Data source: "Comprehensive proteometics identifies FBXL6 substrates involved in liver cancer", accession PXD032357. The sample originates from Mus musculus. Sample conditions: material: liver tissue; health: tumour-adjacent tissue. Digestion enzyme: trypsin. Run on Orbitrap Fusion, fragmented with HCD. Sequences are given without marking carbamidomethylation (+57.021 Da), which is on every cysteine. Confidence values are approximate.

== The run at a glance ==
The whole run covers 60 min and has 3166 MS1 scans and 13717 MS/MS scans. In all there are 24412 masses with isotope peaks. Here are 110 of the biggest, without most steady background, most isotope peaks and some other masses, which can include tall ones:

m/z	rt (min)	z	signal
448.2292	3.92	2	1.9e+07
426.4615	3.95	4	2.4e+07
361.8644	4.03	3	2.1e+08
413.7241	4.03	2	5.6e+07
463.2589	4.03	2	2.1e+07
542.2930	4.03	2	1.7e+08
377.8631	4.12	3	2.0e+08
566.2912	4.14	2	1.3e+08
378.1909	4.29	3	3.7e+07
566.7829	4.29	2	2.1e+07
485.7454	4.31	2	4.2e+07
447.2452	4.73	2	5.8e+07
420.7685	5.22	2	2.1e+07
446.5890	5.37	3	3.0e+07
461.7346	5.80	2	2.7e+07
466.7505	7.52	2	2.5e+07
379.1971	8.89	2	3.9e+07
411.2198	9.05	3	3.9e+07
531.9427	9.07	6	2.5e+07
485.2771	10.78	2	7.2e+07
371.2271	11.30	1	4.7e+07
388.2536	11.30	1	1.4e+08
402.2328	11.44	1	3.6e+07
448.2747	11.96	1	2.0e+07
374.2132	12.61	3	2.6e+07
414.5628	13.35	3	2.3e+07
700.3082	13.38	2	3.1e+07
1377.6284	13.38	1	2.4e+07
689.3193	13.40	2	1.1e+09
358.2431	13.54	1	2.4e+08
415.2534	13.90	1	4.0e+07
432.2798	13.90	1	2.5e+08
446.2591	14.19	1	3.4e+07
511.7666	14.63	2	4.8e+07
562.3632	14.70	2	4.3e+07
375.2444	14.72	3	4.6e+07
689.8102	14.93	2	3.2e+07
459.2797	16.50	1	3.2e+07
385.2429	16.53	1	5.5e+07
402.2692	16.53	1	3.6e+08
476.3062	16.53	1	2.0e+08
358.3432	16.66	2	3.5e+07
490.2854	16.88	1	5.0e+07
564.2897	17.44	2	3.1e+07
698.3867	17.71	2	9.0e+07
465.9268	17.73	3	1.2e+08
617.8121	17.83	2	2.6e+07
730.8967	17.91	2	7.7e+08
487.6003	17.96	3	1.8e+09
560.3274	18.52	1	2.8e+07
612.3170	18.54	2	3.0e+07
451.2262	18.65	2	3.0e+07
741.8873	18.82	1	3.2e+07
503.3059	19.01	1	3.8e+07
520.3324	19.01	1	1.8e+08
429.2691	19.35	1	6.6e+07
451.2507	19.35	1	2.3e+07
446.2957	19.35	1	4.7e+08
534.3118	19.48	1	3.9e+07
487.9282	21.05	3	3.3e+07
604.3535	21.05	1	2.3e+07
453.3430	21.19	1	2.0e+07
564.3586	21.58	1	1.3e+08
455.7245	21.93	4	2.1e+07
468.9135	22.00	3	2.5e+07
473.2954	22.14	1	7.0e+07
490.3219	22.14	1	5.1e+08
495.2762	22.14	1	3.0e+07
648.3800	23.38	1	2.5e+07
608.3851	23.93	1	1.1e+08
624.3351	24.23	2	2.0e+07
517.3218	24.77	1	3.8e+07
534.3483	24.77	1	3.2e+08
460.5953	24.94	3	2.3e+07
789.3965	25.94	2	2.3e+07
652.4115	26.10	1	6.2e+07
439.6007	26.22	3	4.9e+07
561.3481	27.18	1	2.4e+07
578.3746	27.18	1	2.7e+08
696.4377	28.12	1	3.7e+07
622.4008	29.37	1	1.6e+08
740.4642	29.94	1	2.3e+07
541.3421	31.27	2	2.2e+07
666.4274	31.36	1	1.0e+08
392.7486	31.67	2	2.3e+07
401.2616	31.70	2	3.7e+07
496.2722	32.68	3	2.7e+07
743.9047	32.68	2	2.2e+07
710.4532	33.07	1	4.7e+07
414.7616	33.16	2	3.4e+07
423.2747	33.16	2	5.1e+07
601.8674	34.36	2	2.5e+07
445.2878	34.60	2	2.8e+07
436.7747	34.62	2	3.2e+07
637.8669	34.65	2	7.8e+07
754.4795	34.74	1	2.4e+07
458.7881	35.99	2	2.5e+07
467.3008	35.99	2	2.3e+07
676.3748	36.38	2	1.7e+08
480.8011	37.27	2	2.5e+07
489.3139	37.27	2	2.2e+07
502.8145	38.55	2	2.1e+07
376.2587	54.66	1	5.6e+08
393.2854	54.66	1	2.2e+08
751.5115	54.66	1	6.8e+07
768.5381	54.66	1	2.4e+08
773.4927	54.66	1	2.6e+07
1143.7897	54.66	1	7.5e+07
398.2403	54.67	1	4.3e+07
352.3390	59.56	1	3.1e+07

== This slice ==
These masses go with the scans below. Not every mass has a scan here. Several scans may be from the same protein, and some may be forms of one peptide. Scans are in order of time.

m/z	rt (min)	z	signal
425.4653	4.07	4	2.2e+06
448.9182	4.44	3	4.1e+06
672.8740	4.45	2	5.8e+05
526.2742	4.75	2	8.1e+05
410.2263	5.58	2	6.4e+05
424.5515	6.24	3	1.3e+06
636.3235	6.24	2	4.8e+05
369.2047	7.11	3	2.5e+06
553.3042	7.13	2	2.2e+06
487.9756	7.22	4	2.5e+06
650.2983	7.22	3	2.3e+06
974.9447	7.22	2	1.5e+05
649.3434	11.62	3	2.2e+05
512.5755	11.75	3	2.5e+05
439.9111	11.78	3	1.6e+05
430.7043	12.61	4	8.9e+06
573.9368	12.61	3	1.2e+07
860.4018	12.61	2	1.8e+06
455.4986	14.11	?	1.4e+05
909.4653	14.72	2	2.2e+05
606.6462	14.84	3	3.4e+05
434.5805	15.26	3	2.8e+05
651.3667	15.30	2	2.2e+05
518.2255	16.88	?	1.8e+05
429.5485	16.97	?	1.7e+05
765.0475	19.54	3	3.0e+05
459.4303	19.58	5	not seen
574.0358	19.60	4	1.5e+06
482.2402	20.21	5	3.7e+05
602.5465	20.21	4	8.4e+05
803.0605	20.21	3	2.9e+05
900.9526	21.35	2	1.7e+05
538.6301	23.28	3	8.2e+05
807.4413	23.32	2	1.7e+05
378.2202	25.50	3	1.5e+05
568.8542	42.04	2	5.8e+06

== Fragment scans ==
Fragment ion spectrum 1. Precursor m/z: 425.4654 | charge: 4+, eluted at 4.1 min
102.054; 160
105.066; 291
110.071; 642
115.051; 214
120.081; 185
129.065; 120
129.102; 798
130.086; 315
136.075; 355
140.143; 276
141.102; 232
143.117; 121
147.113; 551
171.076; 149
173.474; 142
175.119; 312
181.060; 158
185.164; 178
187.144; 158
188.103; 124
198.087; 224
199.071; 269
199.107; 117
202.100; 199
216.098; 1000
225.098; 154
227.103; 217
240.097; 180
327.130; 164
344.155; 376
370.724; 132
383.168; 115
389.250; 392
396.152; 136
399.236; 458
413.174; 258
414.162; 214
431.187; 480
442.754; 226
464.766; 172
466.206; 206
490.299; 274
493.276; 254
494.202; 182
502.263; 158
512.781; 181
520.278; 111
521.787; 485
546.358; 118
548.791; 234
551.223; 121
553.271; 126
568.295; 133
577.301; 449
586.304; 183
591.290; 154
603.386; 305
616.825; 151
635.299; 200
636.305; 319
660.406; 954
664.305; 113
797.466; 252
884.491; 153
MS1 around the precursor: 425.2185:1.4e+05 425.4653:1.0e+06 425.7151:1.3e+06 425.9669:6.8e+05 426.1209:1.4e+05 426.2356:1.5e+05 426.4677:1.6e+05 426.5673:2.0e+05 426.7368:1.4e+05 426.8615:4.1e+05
Matched peaks: y1 +K (147.113), y2 +K[+114.0429] (389.250), y3 +T (490.299), y4 +L (603.386), y5 +G (660.406), y6 +H (797.466), y6++ (399.236), y7 +S (884.491), y7++ (442.754), y8++ +T (493.276), y9++ +G (521.787), y10++ +E (586.304), b2 +SQ (216.098), b3 +Q (344.155), b4 +S (431.187), y1-H2O (129.102), y1-NH3 (130.086), y9-H2O++ (512.781), y10-H2O++ (577.301), b2-H2O (198.087), b2-NH3 (199.071), b3-NH3 (327.130), b4-H2O (413.174), b4-NH3 (414.162), a2 (188.103), internal PE-CO (199.107), internal SH (225.098), internal PE (227.103), internal GTSH (383.168), imm. E (102.054), imm. H (110.071)
Candidate: SQQSPEGTSHGLTK[+114.0429]K, probability 99%

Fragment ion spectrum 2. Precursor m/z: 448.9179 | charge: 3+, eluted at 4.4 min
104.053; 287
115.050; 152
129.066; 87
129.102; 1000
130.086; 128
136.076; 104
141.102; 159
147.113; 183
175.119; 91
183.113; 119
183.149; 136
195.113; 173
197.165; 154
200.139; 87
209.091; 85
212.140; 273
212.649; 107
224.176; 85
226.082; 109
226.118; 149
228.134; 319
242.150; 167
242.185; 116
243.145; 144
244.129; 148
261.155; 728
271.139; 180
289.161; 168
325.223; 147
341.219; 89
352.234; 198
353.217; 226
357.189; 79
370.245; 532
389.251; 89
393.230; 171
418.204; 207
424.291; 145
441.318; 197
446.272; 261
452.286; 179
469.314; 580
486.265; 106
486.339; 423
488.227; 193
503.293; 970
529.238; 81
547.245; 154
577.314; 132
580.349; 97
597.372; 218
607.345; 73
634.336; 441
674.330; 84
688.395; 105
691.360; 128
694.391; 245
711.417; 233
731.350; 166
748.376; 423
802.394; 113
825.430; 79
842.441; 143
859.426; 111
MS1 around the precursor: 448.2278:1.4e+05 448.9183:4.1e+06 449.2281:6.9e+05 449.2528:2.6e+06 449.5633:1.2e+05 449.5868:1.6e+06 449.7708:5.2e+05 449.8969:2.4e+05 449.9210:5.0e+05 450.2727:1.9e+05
Matched peaks: y1 +K (147.113), y2 +N (261.155), y3 +K[+114.0429] (503.293), y4 +M (634.336), y5 +N (748.376), b2 +KI (242.185), b3 +Q (370.245), b4 +V (469.314), b5 +Q (597.372), b6 +N (711.417), y1-H2O (129.102), y1-NH3 (130.086), y2-H2O (243.145), y2-NH3 (244.129), y3-NH3 (486.265), y5-NH3 (731.350), b2-H2O (224.176), b3-H2O (352.234), b3-NH3 (353.217), b4-NH3 (452.286), b5-NH3 (580.349), b6-NH3 (694.391), b7-NH3 (825.430), a4 (441.318), internal QV-CO (200.139), internal QV (228.134), internal IQ (242.150), internal IQV (341.219), internal K[+114.0429]N (357.189), internal NMK[+114.0429] (488.227), imm. M (104.053)
Candidate: KIQVQNMK[+114.0429]NK, probability 99%

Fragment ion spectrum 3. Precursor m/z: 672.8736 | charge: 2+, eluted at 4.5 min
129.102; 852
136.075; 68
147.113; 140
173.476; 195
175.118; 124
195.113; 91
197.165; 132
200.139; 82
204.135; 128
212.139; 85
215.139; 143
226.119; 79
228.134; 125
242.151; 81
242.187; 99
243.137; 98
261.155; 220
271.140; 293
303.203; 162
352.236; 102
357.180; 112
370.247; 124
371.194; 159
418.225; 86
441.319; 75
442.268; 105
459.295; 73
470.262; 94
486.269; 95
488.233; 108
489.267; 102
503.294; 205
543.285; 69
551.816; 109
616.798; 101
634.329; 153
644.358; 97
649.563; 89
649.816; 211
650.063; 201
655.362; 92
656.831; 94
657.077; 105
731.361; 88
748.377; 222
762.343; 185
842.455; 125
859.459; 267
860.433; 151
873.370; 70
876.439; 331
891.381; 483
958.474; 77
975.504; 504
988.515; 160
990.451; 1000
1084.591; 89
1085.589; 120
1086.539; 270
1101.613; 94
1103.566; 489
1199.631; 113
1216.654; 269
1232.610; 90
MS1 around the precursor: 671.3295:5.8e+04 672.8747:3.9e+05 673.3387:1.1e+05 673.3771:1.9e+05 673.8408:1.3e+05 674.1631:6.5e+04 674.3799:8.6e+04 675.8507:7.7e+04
The same neutral mass as scan 2, in a different charge state and at about the same time. Shared peaks include scan 2's b2, b3, y1, y2, y3, y4 and y5.
Matched peaks: y1 +K (147.113), y2 +N (261.155), y3 +K[+114.0429] (503.294), y4 +M (634.329), y5 +N (748.377), y6 +Q (876.439), y7 +V (975.504), y8 +Q (1103.566), y9 +I (1216.654), b2 +KI (242.187), b3 +Q (370.247), b7 (842.455), b8 +K[+114.0429] (1084.591), y1-H2O (129.102), y3-NH3 (486.269), y7-NH3 (958.474), y8-NH3 (1086.539), y9-NH3 (1199.631), b3-H2O (352.236)
Candidate: KIQVQNMK[+114.0429]NK, probability 98%

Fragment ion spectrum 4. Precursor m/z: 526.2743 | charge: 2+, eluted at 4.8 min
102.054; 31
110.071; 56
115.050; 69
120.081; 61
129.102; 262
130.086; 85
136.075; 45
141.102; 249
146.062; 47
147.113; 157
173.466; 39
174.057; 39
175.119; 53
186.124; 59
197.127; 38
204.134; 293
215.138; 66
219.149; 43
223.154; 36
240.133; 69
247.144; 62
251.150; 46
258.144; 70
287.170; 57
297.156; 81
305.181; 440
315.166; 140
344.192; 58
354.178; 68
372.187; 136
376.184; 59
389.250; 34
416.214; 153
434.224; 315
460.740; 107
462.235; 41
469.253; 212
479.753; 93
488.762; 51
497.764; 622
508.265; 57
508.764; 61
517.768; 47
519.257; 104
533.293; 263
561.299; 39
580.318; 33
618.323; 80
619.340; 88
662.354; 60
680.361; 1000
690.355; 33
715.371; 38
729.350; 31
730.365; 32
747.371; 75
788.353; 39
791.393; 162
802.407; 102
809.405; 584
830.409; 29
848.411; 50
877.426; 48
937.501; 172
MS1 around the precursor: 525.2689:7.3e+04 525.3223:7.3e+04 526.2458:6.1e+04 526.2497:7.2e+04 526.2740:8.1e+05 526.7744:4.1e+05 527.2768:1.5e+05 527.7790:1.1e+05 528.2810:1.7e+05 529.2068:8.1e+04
Matched peaks: y1 +K (147.113), y2 +G (204.134), y3 +T (305.181), y4 +E (434.224), y5 +V (533.293), y6 +F (680.361), y7 +E (809.405), b2 +K[+114.0429]E (372.187), b3 +F (519.257), b4 +V (618.323), b5 +E (747.371), b6 +T (848.411), y1-H2O (129.102), y1-NH3 (130.086), y2-H2O (186.124), y3-H2O (287.170), y4-H2O (416.214), y5-H2O++ (258.144), y6-H2O (662.354), y7-H2O (791.393), b2-H2O (354.178), b5-H2O (729.350), b6-H2O (830.409), a2 (344.192), internal FV-CO (219.149), internal FV (247.144), internal EFV (376.184), imm. E (102.054), imm. F (120.081)
Candidate: K[+114.0429]EFVETGK, probability 99%

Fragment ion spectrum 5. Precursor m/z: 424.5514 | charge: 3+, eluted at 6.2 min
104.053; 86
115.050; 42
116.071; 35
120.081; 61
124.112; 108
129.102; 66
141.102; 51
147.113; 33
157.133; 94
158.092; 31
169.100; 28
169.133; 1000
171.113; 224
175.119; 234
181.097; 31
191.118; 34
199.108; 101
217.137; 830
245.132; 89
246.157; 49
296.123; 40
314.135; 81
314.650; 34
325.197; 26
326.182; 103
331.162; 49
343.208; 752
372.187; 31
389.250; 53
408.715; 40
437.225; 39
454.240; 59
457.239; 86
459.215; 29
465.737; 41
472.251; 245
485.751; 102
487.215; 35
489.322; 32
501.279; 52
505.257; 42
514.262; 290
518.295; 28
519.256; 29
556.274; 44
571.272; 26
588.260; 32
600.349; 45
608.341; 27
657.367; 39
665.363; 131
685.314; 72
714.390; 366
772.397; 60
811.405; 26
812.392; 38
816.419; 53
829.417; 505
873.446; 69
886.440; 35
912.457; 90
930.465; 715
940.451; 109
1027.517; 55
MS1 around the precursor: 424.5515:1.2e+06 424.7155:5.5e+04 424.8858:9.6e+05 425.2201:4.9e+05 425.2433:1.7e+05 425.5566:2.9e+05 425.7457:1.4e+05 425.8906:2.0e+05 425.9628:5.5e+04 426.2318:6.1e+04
Matched peaks: y1 +R (175.119), y2 +A (246.157), y3 +P (343.208), y4 +E (472.251), y5 +K[+114.0429] (714.390), y6 +D (829.417), y7 +T (930.465), y7++ (465.737), y8 +P (1027.517), y8++ (514.262), b2 +IM (245.132), y1-NH3 (158.092), y3-H2O (325.197), y3-NH3 (326.182), y4-H2O (454.240), y6-H2O (811.405), y6-NH3 (812.392), y7-H2O (912.457), y8-H2O++ (505.257), y9-NH3++ (571.272), a2 (217.137), internal PT-CO (171.113), internal PT-H2O (181.097), internal PT (199.108), internal PTD-H2O (296.123), internal PTD (314.135), internal K[+114.0429]E (372.187), internal DK[+114.0429]E (487.215), internal PTDK[+114.0429] (556.274), internal TDK[+114.0429]E (588.260), internal PTDK[+114.0429]E (685.314), imm. M (104.053)
Candidate: IMPTDK[+114.0429]EPAR, probability 99%

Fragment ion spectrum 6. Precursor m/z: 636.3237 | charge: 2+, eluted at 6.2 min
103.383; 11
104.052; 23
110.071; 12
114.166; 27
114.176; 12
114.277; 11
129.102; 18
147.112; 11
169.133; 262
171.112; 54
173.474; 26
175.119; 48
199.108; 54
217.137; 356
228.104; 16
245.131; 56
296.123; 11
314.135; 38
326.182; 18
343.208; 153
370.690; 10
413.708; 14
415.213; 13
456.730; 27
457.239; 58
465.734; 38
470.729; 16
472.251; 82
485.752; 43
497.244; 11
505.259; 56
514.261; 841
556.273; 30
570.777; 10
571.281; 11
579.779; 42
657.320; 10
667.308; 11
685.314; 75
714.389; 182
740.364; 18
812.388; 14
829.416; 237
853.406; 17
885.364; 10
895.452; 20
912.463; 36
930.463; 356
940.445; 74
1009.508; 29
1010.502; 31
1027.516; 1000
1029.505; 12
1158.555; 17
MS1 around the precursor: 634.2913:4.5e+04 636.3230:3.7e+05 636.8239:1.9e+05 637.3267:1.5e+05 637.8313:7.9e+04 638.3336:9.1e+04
The same neutral mass as scan 5, at another charge and at about the same time. Shared peaks include that scan's y3, y4, y5, y6, y7, y7++, y8 and y8++.
Matched peaks: y1 +R (175.119), y3 +PA (343.208), y4 +E (472.251), y5 +K[+114.0429] (714.389), y6 +D (829.416), y6++ (415.213), y7 +T (930.463), y7++ (465.734), y8 +P (1027.516), y8++ (514.261), y9 +M (1158.555), y9++ (579.779), b2 +IM (245.131), y3-NH3 (326.182), y6-NH3 (812.388), y7-H2O++ (456.730), y8-H2O (1009.508), y8-H2O++ (505.259), y9-H2O++ (570.777), a2 (217.137), internal PT-CO (171.112), internal PT (199.108), internal PTD-H2O (296.123), internal PTD (314.135), internal PTDK[+114.0429] (556.273), internal PTDK[+114.0429]E (685.314), imm. M (104.052), y9-H2O++ isotope (571.281)
Candidate: IMPTDK[+114.0429]EPAR, probability 99%

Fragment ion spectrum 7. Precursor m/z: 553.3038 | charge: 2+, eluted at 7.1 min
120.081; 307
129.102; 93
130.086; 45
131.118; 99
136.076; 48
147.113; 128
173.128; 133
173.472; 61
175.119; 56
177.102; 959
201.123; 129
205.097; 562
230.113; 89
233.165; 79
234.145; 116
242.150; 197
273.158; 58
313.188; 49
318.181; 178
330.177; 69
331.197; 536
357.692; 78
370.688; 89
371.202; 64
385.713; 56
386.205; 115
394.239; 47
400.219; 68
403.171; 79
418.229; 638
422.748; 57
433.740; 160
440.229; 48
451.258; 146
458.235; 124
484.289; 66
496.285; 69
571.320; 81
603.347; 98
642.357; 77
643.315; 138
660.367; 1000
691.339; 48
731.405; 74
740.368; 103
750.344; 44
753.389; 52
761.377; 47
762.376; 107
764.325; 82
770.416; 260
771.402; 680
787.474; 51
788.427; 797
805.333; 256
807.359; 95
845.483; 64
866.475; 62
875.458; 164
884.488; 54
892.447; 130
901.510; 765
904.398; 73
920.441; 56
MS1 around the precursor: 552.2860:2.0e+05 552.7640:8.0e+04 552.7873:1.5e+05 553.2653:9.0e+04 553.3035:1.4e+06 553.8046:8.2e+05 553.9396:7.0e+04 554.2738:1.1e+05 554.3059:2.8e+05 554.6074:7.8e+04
Matched peaks: y1 +K (147.113), y2 +S (234.145), y3 +P (331.197), y4 +S (418.229), y5 +K[+114.0429] (660.367), y6 +Q (788.427), y7 +L (901.510), y7++ (451.258), b2 +GF (205.097), b3 +L (318.181), y1-H2O (129.102), y1-NH3 (130.086), y3-H2O (313.188), y4-H2O (400.219), y5-H2O (642.357), y6-H2O (770.416), y6-NH3 (771.402), y6-H2O++ (385.713), y6-NH3++ (386.205), y7-NH3 (884.488), a2 (177.102), internal LQ (242.150), internal K[+114.0429]S (330.177), internal QK[+114.0429] (371.202), internal QK[+114.0429]S (458.235), internal LQK[+114.0429] (484.289), internal LQK[+114.0429]S (571.320), imm. F (120.081)
Candidate: GFLQK[+114.0429]SPSK, probability 99%

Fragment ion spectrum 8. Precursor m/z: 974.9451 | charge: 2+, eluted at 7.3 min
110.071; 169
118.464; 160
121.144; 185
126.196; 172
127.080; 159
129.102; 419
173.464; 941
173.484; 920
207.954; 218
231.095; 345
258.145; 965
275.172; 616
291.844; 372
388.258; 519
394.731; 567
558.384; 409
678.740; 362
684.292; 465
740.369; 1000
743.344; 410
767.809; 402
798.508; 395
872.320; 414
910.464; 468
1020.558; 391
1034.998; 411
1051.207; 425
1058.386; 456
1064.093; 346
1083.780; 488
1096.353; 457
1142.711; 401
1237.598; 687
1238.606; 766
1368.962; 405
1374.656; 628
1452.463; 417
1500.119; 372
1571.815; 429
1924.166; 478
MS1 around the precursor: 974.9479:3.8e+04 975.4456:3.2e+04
Matched peaks: y2 +QK (275.172), y3 +L (388.258), y8 (1020.558), y10 +CG (1237.598), y11 +H (1374.656), b2 +TE (231.095), b7 (872.320), b9 +GE (1058.386), y1-H2O (129.102), y2-NH3 (258.145), y12-NH3++ (743.344), imm. H (110.071), y10 isotope (1238.606)
Candidate: TEDTQHCGEGK[+114.0429]GFLQK, probability 99%

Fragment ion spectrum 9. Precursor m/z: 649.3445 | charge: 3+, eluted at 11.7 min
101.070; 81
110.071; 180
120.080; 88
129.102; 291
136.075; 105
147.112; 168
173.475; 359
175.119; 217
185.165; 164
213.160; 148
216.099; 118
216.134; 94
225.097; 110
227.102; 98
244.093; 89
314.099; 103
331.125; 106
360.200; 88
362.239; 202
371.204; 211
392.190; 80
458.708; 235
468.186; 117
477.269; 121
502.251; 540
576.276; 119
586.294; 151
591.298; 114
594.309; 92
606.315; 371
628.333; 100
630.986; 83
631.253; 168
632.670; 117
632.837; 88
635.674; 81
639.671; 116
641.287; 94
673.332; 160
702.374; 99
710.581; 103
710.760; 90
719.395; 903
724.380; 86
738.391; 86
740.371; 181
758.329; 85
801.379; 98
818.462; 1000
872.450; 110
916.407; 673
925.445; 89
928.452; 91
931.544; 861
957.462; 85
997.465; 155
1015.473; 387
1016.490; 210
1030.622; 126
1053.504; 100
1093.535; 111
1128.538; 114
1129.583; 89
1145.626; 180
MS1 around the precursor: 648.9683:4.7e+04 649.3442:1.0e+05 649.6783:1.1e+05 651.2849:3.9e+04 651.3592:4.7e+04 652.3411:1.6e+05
Matched peaks: y1 +K (147.112), y3 +SK (362.239), y4 +D (477.269), y5 +E (606.315), y6 +L (719.395), y6++ (360.200), y7 +V (818.462), y8 +L (931.544), y9 +V (1030.622), y10 +D (1145.626), b2 +K[+114.0429]Q (371.204), b4 +SQ (586.294), b5 +S (673.332), b6 +Q (801.379), b7 +D (916.407), b7++ (458.708), b8 +V (1015.473), y1-H2O (129.102), y6-NH3 (702.374), b6-H2O++ (392.190), b8-H2O (997.465), internal VL-CO (185.165), internal VL (213.160), internal QS (216.099), internal SK (216.134), internal QD (244.093), internal SQD (331.125), imm. Q (101.070)
Candidate: K[+114.0429]QSQSQDVLVLEDSKK, probability 99%

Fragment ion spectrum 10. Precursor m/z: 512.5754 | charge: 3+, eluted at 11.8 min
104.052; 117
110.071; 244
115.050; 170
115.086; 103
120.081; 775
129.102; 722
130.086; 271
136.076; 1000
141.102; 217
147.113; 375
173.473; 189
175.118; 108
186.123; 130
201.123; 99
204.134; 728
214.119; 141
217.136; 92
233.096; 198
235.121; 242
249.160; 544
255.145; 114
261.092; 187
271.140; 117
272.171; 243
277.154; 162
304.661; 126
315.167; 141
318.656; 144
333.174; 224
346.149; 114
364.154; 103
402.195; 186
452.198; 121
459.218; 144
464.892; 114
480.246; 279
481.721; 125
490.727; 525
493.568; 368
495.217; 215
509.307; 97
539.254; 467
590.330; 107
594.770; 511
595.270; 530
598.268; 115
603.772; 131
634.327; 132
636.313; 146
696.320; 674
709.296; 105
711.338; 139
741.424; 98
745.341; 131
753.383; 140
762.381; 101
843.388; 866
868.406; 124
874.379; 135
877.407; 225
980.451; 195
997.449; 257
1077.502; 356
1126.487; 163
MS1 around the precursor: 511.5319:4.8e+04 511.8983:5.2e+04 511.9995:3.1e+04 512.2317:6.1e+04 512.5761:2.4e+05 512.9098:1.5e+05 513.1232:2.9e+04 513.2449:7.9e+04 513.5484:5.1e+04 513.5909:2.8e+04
Matched peaks: y1 +K (147.113), y2 +G (204.134), y3 +E (333.174), y4 +F (480.246), y5 +D (595.270), y6 +T (696.320), y7 +F (843.388), y8 +H (980.451), y8++ (490.727), y9 +P (1077.502), y9++ (539.254), y10++ +E (603.772), b3 +SK[+114.0429]E (459.218), y1-H2O (129.102), y1-NH3 (130.086), y2-H2O (186.123), y3-H2O (315.167), y8-H2O++ (481.721), y10-H2O++ (594.770), internal PH (235.121), imm. H (110.071), imm. F (120.081)
Candidate: SK[+114.0429]EPHFTDFEGK, probability 99%

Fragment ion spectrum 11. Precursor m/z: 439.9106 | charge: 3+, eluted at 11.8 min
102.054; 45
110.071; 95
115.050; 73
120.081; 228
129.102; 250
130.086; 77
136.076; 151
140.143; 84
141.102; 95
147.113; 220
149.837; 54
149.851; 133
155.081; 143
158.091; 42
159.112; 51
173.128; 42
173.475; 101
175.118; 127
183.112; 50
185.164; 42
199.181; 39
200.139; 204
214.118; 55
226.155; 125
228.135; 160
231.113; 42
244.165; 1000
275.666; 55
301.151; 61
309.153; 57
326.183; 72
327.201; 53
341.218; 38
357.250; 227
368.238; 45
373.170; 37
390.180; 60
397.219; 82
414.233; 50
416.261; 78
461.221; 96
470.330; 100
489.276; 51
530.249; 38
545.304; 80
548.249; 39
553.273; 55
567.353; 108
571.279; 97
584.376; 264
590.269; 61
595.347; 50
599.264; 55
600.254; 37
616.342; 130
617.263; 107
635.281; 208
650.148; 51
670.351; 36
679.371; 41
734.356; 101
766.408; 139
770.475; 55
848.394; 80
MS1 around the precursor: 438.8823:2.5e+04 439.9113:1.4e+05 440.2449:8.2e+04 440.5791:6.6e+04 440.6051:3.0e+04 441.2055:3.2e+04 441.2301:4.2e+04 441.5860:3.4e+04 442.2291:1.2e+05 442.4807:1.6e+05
Matched peaks: y1 +K (147.113), y2 +P (244.165), y3 +L (357.250), y4 +I (470.330), y5 +N (584.376), y7 +SV (770.475), b2 +K[+114.0429]M[+15.9949] (390.180), b3 +A (461.221), b3++ (231.113), b4 +S (548.249), b5 +S (635.281), b6 +V (734.356), b7 +N (848.394), y1-H2O (129.102), y1-NH3 (130.086), y2-H2O (226.155), y5-NH3 (567.353), b2-CH4SO (326.183), b3-CH4SO (397.219), b5-CH4SO (571.279), b6-CH4SO (670.351), internal NI-CO (200.139), internal VN (214.118), internal NI (228.135), internal SVN (301.151), internal VNI (327.201), internal NIL (341.218), internal SVNI (414.233)
Candidate: K[+114.0429]M[+15.9949]ASSVNILPK, probability 99%

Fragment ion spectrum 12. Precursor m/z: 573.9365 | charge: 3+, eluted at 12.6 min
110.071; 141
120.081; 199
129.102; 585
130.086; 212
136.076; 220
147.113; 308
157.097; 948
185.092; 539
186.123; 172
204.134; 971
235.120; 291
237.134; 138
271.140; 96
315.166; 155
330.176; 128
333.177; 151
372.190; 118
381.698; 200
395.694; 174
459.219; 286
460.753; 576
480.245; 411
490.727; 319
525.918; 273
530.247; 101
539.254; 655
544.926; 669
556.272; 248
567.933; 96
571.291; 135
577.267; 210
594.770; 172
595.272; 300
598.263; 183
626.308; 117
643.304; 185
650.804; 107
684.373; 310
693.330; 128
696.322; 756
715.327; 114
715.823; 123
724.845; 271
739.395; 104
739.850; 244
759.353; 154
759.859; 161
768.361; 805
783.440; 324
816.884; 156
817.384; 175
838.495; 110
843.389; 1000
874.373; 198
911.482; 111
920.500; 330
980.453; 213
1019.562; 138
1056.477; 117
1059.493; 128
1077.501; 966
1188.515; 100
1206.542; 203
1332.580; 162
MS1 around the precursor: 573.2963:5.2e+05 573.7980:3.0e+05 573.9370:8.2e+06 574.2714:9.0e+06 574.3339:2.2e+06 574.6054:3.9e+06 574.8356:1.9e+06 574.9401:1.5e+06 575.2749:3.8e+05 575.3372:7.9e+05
Relative to scan 10, the neutral mass is about 184.08 Da heavier. The peaks in common include that scan's y4, y5, y6, y7, y8, y8++, y9 and y9++. Shifted by that mass: scan 10's b3 to 643.304 (b5 here).
Matched peaks: y1 +K (147.113), y2 +G (204.134), y3 +E (333.177), y4 +F (480.245), y5 +D (595.272), y6 +T (696.322), y7 +F (843.389), y8 +H (980.453), y8++ (490.727), y9 +P (1077.501), y9++ (539.254), y10 +E (1206.542), y11++ +K[+114.0429] (724.845), y12++ +S (768.361), y13++ +P (816.884), y13+++ (544.926), b2 +SP (185.092), b5 +SK[+114.0429]E (643.304), y1-H2O (129.102), y1-NH3 (130.086), y2-H2O (186.123), y3-H2O (315.166), y5-H2O (577.267), y9-H2O (1059.493), y9-H2O++ (530.247), y10-H2O++ (594.770), y12-H2O++ (759.353), a2 (157.097), p-H2O+++ (567.933), internal PH (235.120), internal SK[+114.0429] (330.176), internal K[+114.0429]E (372.190), internal SK[+114.0429]E (459.219), internal PSK[+114.0429]E (556.272), internal PHFTD (598.263), imm. H (110.071), imm. F (120.081), y12-H2O++ isotope (759.859), y13++ isotope (817.384)
Candidate: SPSK[+114.0429]EPHFTDFEGK, probability 99%
Likely also present: KVHVIFNYK, charge 2, m/z 574.33; its peaks: y4 (571.291), y5 (684.373), y6 (783.440), b7 (838.495), y7 (920.500), y8 (1019.562)

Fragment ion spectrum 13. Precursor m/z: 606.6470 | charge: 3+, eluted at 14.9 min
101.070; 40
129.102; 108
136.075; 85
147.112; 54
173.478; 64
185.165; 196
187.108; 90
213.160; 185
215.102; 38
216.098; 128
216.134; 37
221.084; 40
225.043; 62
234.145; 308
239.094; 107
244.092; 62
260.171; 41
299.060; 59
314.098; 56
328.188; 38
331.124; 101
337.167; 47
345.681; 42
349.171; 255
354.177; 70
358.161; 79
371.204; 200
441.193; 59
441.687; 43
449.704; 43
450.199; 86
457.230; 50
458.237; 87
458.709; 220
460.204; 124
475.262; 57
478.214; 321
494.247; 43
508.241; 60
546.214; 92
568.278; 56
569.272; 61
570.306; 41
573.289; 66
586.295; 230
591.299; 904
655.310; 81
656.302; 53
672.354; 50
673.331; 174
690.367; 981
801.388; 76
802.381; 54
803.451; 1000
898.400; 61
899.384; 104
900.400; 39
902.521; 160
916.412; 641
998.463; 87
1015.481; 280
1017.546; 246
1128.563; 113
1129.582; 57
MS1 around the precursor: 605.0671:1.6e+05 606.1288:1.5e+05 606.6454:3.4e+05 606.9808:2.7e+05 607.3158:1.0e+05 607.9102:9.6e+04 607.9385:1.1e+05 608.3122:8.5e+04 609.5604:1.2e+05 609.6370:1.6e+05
Relative to scan 9, the neutral mass is about 128.09 Da lighter. Shared peaks include that scan's b2, b4, b5, b6, b7, b7++, b8 and y1. Shifted by that mass: scan 9's y3 to 234.145 (y2 here), y4 to 349.171 (y3 here), y5 to 478.214 (y4 here), y6 to 591.299 (y5 here), y7 to 690.367 (y6 here).
Matched peaks: y1 +K (147.112), y2 +S (234.145), y3 +D (349.171), y4 +E (478.214), y5 +L (591.299), y6 +V (690.367), y7 +L (803.451), y8 +V (902.521), y9 +D (1017.546), b2 +K[+114.0429]Q (371.204), b3 +S (458.237), b4 +Q (586.295), b5 +S (673.331), b5++ (337.167), b6 +Q (801.388), b7 +D (916.412), b7++ (458.709), b8 +V (1015.481), b8++ (508.241), b9 +L (1128.563), y1-H2O (129.102), y2-H2O (216.134), y4-H2O (460.204), y5-H2O (573.289), y6-H2O (672.354), b2-NH3 (354.177), b4-H2O (568.278), b4-NH3 (569.272), b5-H2O (655.310), b5-NH3 (656.302), b7-H2O (898.400), b7-NH3 (899.384), b7-H2O++ (449.704), b7-NH3++ (450.199), b8-NH3 (998.463), internal VL-CO (185.165), internal DV-CO (187.108), internal VL (213.160), internal DV (215.102), internal QS (216.098), internal QD (244.092), internal DVL (328.188), internal SQD (331.124), internal LED (358.161), internal VLED (457.230), imm. Q (101.070)
Candidate: K[+114.0429]QSQSQDVLVLEDSK, probability 99%

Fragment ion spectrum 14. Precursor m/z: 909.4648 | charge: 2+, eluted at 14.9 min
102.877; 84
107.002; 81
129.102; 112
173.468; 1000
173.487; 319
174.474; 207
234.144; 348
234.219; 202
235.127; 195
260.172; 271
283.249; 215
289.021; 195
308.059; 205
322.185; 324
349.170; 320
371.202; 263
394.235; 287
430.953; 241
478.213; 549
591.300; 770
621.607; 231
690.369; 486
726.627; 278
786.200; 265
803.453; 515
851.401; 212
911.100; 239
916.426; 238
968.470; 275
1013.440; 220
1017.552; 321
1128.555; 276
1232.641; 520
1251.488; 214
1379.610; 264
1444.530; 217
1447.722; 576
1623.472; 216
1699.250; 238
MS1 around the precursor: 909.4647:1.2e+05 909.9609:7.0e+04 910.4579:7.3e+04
Same neutral mass as scan 13, in a different charge state and at about the same time. Recurring here: that scan's b9, y2, y3, y4, y5, y6, y7 and y9.
Matched peaks: y2 +SK (234.144), y3 +D (349.170), y4 +E (478.213), y5 +L (591.300), y6 +V (690.369), y7 +L (803.453), y9 +DV (1017.552), y11 +SQ (1232.641), y13 +SQ (1447.722), b2 +K[+114.0429]Q (371.202), b7 (916.426), b9 +VL (1128.555), y1-H2O (129.102)
Candidate: K[+114.0429]QSQSQDVLVLEDSK, probability 99%

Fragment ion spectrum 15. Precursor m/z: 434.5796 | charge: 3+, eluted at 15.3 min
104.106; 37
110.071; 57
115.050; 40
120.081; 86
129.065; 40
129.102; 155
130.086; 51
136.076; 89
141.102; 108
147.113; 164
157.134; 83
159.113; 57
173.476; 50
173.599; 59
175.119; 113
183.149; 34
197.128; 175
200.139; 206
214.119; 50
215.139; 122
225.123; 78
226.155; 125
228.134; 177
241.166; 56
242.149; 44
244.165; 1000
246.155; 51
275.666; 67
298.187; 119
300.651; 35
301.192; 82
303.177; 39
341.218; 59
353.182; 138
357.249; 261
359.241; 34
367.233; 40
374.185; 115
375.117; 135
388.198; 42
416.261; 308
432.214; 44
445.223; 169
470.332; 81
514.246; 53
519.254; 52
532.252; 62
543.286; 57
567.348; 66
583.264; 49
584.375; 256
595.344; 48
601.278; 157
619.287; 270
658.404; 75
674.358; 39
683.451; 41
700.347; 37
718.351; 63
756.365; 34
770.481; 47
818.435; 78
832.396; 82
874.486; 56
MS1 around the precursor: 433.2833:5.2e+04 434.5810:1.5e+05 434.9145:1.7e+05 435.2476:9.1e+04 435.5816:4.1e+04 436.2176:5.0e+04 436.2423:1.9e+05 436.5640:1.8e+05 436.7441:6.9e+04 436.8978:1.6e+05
Against scan 11, this peptide measures about 15.99 Da lighter. Recurring here: that scan's y1, y2, y3, y4, y5 and y7. Moved by the same mass: that scan's b2 to 374.185, b3 to 445.223, b4 to 532.252, b5 to 619.287, b6 to 718.351.
Matched peaks: y1 +K (147.113), y2 +P (244.165), y3 +L (357.249), y4 +I (470.332), y5 +N (584.375), y6 +V (683.451), y7 +S (770.481), b2 +K[+114.0429]M (374.185), b3 +A (445.223), b4 +S (532.252), b5 +S (619.287), b6 +V (718.351), b7 +N (832.396), y1-H2O (129.102), y1-NH3 (130.086), y2-H2O (226.155), y5-NH3 (567.348), b4-H2O (514.246), b5-H2O (601.278), b6-H2O (700.347), internal NI-CO (200.139), internal VN (214.119), internal NI (228.134), internal NIL (341.218)
Candidate: K[+114.0429]MASSVNILPK, probability 99%

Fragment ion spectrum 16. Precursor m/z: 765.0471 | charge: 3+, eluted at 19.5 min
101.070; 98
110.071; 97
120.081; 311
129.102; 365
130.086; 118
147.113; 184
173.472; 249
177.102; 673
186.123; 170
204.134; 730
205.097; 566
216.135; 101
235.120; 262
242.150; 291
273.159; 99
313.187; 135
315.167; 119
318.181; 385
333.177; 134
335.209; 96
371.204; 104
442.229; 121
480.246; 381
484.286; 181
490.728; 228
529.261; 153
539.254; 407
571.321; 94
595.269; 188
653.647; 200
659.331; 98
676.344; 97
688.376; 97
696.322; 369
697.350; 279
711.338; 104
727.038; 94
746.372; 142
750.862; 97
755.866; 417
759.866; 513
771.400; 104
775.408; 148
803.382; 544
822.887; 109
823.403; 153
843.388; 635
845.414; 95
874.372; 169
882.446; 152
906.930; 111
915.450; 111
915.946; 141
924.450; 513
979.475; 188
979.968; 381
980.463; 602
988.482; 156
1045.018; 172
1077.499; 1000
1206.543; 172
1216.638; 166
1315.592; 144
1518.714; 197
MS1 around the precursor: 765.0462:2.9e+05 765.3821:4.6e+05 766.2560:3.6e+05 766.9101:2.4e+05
Relative to scan 12, this peptide measures about 573.33 Da heavier. Recurring here: scan 12's y4, y5, y6, y7, y8++, y9, y9++ and y10. Moved by the same mass: that scan's b5 to 1216.638 (b10 here).
Matched peaks: y1 +K (147.113), y2 +G (204.134), y3 +E (333.177), y4 +F (480.246), y5 +D (595.269), y6 +T (696.322), y7 +F (843.388), y8++ +H (490.728), y9 +P (1077.499), y9++ (539.254), y10 +E (1206.543), y12++ +SK (711.338), y13 +P (1518.714), y13++ (759.866), y14++ +S (803.382), y15++ +K[+114.0429] (924.450), y16++ +Q (988.482), y17++ +L (1045.018), b2 +GF (205.097), b3 +L (318.181), b5 +QK[+114.0429] (688.376), b6 +S (775.408), b10 (1216.638), y1-H2O (129.102), y1-NH3 (130.086), y2-H2O (186.123), y3-H2O (315.167), y13-H2O++ (750.862), y15-H2O++ (915.450), y15-NH3++ (915.946), y16-H2O++ (979.475), y16-NH3++ (979.968), a2 (177.102), internal SK (216.135), internal PH (235.120), internal LQ (242.150), internal PSK (313.187), internal QK[+114.0429] (371.204), internal PSKE (442.229), internal LQK[+114.0429] (484.286), internal LQK[+114.0429]S (571.321), internal PSKEPH (676.344), imm. Q (101.070), imm. H (110.071), imm. F (120.081), y16-NH3++ isotope (980.463)
Candidate: GFLQK[+114.0429]SPSKEPHFTDFEGK, probability 99%

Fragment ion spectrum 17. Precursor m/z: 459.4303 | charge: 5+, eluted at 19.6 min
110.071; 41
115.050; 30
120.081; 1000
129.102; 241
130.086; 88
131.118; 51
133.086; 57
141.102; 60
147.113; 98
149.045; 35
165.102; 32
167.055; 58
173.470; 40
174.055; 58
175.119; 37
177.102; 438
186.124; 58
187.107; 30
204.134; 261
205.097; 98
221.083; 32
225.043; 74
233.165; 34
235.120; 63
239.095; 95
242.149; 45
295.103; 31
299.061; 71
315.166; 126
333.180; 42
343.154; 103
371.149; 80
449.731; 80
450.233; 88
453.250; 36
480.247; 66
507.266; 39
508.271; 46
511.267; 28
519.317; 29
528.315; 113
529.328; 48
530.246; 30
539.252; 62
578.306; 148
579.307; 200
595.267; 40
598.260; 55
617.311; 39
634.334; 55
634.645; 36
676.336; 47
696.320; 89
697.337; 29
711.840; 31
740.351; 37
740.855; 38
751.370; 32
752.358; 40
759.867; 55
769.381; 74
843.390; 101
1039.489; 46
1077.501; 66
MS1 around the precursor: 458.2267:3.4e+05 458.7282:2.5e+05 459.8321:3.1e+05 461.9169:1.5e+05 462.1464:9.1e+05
Same neutral mass as scan 16, at another charge and at about the same time. Recurring here: that scan's y3, y4, y5, y6, y7, y9, y9++ and y13++.
Matched peaks: y1 +K (147.113), y2 +G (204.134), y3 +E (333.180), y4 +F (480.247), y5 +D (595.267), y6 +T (696.320), y7 +F (843.390), y9 +PH (1077.501), y9++ (539.252), y13++ (759.867), b2 +GF (205.097), b17+++ (697.337), y1-H2O (129.102), y1-NH3 (130.086), y2-H2O (186.124), y2-NH3 (187.107), y3-H2O (315.166), y9-H2O++ (530.246), a2 (177.102), internal PH (235.120), internal LQ (242.149), internal PHFTD (598.260), internal PSKEPH (676.336), imm. H (110.071), imm. F (120.081)
Candidate: GFLQK[+114.0429]SPSKEPHFTDFEGK, probability 85%; or GFLQKSPSK[+114.0429]EPHFTDFEGK, probability 15%

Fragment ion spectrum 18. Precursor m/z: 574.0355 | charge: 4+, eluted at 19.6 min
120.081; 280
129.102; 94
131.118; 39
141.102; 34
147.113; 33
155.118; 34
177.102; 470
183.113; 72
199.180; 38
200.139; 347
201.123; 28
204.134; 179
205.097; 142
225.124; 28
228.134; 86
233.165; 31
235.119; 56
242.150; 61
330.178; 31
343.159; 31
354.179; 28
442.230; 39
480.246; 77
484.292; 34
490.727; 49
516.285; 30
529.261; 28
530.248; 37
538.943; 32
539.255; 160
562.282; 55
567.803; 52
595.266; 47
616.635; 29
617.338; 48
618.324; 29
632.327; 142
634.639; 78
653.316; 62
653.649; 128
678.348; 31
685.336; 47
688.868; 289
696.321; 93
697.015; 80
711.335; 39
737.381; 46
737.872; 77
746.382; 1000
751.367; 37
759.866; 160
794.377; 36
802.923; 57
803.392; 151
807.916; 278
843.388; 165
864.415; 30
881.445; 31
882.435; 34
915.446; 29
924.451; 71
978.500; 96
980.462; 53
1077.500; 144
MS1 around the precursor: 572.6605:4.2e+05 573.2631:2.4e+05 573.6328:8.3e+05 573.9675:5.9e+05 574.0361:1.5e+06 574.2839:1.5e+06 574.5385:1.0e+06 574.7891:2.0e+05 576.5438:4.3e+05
The same neutral mass as scan 17, in a different charge state and at about the same time. Shared peaks include scan 17's y2, y4, y5, y6, y7, y9, y9++ and y13++.
Matched peaks: y1 +K (147.113), y2 +G (204.134), y4 +FE (480.246), y5 +D (595.266), y6 +T (696.321), y7 +F (843.388), y8++ +H (490.727), y9 +P (1077.500), y9++ (539.255), y12++ +SKE (711.335), y13++ +P (759.866), y15++ +K[+114.0429]S (924.451), y15+++ (616.635), y17+++ +LQ (697.015), b2 +GF (205.097), y1-H2O (129.102), y9-H2O++ (530.248), y14-H2O++ (794.377), y15-H2O++ (915.446), a2 (177.102), internal PSKE (442.230), internal LQK[+114.0429] (484.292), imm. F (120.081)
Candidate: GFLQK[+114.0429]SPSKEPHFTDFEGK, probability 99%
Likely also present: NLDIERPTYTNLNR, charge 3, m/z 573.63; its peaks: b2 (228.134), b3 (343.159), y4 (516.285), y5 (617.338), y7 (881.445), y8 (978.500)

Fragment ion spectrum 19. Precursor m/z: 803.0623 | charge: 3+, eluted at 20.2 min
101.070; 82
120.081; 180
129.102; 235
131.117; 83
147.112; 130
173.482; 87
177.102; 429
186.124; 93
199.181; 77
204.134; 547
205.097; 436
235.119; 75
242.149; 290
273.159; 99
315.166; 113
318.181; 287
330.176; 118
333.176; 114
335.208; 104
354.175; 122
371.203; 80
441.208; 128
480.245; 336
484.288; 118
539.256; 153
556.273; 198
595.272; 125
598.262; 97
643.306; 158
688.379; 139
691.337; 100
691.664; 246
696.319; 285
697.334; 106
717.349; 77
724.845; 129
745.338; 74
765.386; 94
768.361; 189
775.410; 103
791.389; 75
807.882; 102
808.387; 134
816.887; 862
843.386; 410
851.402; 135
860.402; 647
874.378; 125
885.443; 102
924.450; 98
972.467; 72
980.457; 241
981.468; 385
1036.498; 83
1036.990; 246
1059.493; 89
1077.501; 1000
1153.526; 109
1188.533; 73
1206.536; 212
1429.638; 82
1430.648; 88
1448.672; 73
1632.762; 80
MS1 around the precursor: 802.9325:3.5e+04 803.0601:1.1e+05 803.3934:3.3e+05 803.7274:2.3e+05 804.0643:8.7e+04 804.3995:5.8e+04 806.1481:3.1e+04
Relative to scan 16, the neutral mass is about 114.05 Da heavier. Shared peaks include scan 16's y3, y4, y5, y6, y7, y9, y9++ and y10. Moved by the same mass, divided by the ion's charge: scan 16's y12++ to 768.361, y13 to 1632.762, y13++ to 816.887, y14++ to 860.402, y15++ to 981.468.
Matched peaks: y1 +K (147.112), y2 +G (204.134), y3 +E (333.176), y4 +F (480.245), y5 +D (595.272), y6 +T (696.319), y7 +F (843.386), y8 +H (980.457), y9 +P (1077.501), y9++ (539.256), y10 +E (1206.536), y11 +K[+114.0429] (1448.672), y11++ (724.845), y12++ +S (768.361), y13 +P (1632.762), y13++ (816.887), y14++ +S (860.402), y15++ +K[+114.0429] (981.468), y16+++ +Q (697.334), b2 +GF (205.097), b3 +L (318.181), b5 +QK[+114.0429] (688.379), b6 +S (775.410), y1-H2O (129.102), y2-H2O (186.124), y3-H2O (315.166), y9-H2O (1059.493), y10-H2O (1188.533), y13-H2O++ (807.882), y14-H2O++ (851.402), y15-H2O++ (972.467), y16-H2O++ (1036.498), y16-NH3++ (1036.990), a2 (177.102), internal PH (235.119), internal LQ (242.149), internal K[+114.0429]S (330.176), internal QK[+114.0429] (371.203), internal LQK[+114.0429] (484.288), internal PSK[+114.0429]E (556.273), internal PHFTD (598.262), imm. Q (101.070), imm. F (120.081), y13-H2O++ isotope (808.387)
Candidate: GFLQK[+114.0429]SPSK[+114.0429]EPHFTDFEGK, probability 90%

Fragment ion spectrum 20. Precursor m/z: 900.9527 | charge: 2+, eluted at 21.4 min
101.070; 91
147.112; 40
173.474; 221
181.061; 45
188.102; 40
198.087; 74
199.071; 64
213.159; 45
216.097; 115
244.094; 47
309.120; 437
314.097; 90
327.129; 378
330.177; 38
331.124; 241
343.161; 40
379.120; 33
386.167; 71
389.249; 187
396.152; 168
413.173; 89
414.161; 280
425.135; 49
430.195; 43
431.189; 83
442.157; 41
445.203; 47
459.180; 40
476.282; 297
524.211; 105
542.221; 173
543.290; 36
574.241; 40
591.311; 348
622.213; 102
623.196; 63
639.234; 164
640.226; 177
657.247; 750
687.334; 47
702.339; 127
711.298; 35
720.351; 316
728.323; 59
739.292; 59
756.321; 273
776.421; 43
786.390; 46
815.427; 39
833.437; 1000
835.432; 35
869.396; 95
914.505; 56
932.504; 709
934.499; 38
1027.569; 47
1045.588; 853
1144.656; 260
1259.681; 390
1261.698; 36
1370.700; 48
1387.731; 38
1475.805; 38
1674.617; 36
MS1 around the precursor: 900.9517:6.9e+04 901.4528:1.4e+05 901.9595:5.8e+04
Matched peaks: y1 +K (147.112), y2 +K[+114.0429] (389.249), y3 +S (476.282), y4 +D (591.311), y5 +E (720.351), y6 +L (833.437), y7 +V (932.504), y8 +L (1045.588), y9 +V (1144.656), y10 +D (1259.681), y11 +Q (1387.731), b2 +[-17.0265]-QS (199.071), b3 +Q (327.129), b4 +S (414.161), b5 +Q (542.221), b6 +D (657.247), b7 +V (756.321), b8 +L (869.396), y5-H2O (702.339), y6-H2O (815.427), y8-H2O (1027.569), b2-H2O (181.061), b3-H2O (309.120), b4-H2O (396.152), b5-H2O (524.211), b6-H2O (639.234), b6-NH3 (640.226), b7-NH3 (739.292), a4 (386.167), a7 (728.323), internal SQ-CO (188.102), internal SQ-H2O (198.087), internal VL (213.159), internal SQ (216.097), internal QD (244.094), internal SK[+114.0429] (330.177), internal SQD (331.124), internal QDV (343.161), internal SQDV (430.195), internal SQSQ (431.189), internal DSK[+114.0429] (445.203), internal QSQD (459.180), imm. Q (101.070)
Candidate: [-17.0265]-QSQSQDVLVLEDSK[+114.0429]K, probability 99%

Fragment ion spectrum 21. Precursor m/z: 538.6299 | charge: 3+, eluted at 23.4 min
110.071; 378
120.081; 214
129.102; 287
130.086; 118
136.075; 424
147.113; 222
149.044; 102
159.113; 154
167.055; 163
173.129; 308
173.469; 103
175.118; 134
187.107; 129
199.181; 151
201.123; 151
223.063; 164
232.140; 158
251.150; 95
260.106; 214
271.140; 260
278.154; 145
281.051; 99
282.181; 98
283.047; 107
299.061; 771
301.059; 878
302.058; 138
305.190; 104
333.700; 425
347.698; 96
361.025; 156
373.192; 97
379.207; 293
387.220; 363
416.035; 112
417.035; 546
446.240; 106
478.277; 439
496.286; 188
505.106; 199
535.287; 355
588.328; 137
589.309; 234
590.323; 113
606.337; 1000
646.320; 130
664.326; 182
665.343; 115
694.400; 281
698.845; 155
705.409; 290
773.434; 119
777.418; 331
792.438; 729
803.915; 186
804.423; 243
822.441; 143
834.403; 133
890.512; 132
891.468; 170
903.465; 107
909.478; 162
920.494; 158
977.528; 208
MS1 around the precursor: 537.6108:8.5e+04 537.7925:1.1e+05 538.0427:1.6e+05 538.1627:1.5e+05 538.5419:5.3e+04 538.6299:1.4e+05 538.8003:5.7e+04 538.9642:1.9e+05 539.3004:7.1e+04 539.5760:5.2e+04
Matched peaks: y1 +R (175.118), y2 +G (232.140), y3 +F (379.207), y4 +V (478.277), y5 +Q (606.337), y6 +V (705.409), y7 +S (792.438), y8 +Q (920.494), b6 (694.400), b6++ (347.698), b7 +Q (822.441), b8 +S (909.478), y5-NH3 (589.309), y8-NH3 (903.465), b7-H2O (804.423), b8-H2O (891.468), b8-H2O++ (446.240), imm. F (120.081)
Candidate: PSK[+114.0429]GPLQSVQVFGR, probability 99%

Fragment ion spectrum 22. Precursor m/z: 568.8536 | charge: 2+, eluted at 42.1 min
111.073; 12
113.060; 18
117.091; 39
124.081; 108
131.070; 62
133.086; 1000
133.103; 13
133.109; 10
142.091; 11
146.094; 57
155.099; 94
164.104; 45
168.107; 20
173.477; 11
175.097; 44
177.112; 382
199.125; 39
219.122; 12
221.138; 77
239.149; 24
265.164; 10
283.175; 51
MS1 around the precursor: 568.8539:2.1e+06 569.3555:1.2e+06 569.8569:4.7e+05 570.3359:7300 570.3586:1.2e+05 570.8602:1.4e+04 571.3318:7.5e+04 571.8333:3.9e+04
Matched peaks: nothing assigned
Candidate: no confident match

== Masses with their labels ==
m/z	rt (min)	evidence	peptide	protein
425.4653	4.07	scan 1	SQQSPEGTSHGLTK[+114.0429]K	Abcc2
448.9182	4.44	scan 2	KIQVQNMK[+114.0429]NK	Abcc2
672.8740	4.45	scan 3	KIQVQNMK[+114.0429]NK	Abcc2
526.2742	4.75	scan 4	K[+114.0429]EFVETGK	Abcc2
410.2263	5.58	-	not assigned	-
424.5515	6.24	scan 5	IMPTDK[+114.0429]EPAR	Slc38a3
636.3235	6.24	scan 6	IMPTDK[+114.0429]EPAR	Slc38a3
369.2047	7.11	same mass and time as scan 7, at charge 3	GFLQK[+114.0429]SPSK	Slc38a3
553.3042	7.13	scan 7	GFLQK[+114.0429]SPSK	Slc38a3
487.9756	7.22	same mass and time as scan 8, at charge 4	TEDTQHCGEGK[+114.0429]GFLQK	Slc38a3
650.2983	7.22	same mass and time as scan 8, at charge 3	TEDTQHCGEGK[+114.0429]GFLQK	Slc38a3
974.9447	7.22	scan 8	TEDTQHCGEGK[+114.0429]GFLQK	Slc38a3
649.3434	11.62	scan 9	K[+114.0429]QSQSQDVLVLEDSKK	Abcc2
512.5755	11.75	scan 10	SK[+114.0429]EPHFTDFEGK	Slc38a3
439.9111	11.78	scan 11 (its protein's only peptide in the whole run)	K[+114.0429]M[+15.9949]ASSVNILPK	Cutal (rests on one peptide)
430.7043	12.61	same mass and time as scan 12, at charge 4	SPSK[+114.0429]EPHFTDFEGK	Slc38a3
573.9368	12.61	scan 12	SPSK[+114.0429]EPHFTDFEGK	Slc38a3
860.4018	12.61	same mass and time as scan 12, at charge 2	SPSK[+114.0429]EPHFTDFEGK	Slc38a3
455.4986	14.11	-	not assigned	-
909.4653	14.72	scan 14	K[+114.0429]QSQSQDVLVLEDSK	Abcc2
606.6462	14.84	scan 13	K[+114.0429]QSQSQDVLVLEDSK	Abcc2
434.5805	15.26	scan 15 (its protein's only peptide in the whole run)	K[+114.0429]MASSVNILPK	Cutal (rests on one peptide)
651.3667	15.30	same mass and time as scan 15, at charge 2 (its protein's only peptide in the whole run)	K[+114.0429]MASSVNILPK	Cutal (rests on one peptide)
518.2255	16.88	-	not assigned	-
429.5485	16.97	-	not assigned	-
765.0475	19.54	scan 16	GFLQK[+114.0429]SPSKEPHFTDFEGK	Slc38a3
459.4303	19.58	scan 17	GFLQK[+114.0429]SPSKEPHFTDFEGK (site uncertain)	Slc38a3
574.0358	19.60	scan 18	GFLQK[+114.0429]SPSKEPHFTDFEGK	Slc38a3
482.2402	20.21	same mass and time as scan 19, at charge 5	GFLQK[+114.0429]SPSK[+114.0429]EPHFTDFEGK	Slc38a3
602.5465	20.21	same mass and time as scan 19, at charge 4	GFLQK[+114.0429]SPSK[+114.0429]EPHFTDFEGK	Slc38a3
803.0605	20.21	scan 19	GFLQK[+114.0429]SPSK[+114.0429]EPHFTDFEGK	Slc38a3
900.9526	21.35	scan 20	[-17.0265]-QSQSQDVLVLEDSK[+114.0429]K	Abcc2
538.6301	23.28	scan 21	PSK[+114.0429]GPLQSVQVFGR	Rps16
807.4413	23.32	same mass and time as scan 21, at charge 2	PSK[+114.0429]GPLQSVQVFGR	Rps16
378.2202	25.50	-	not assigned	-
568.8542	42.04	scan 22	probably a PEG-type polymer or detergent, one of a series with steps of C2H4O	-

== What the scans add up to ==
- Scans 1, 2, 3, 4, 9, 13, 14 and 20: 6 peptides of ATP-binding cassette sub-family C member 2 (Abcc2, Q8VI47). These scans cover residues 263-292, 484-493 and 952-959 of its 1543 residues.
- Scans 5, 6, 7, 8, 10, 12, 16, 17, 18 and 19: 6 peptides of Sodium-coupled neutral amino acid transporter 3 (Slc38a3, Q9DCP2). These scans cover residues 35-64 and 456-465 of its 505 residues.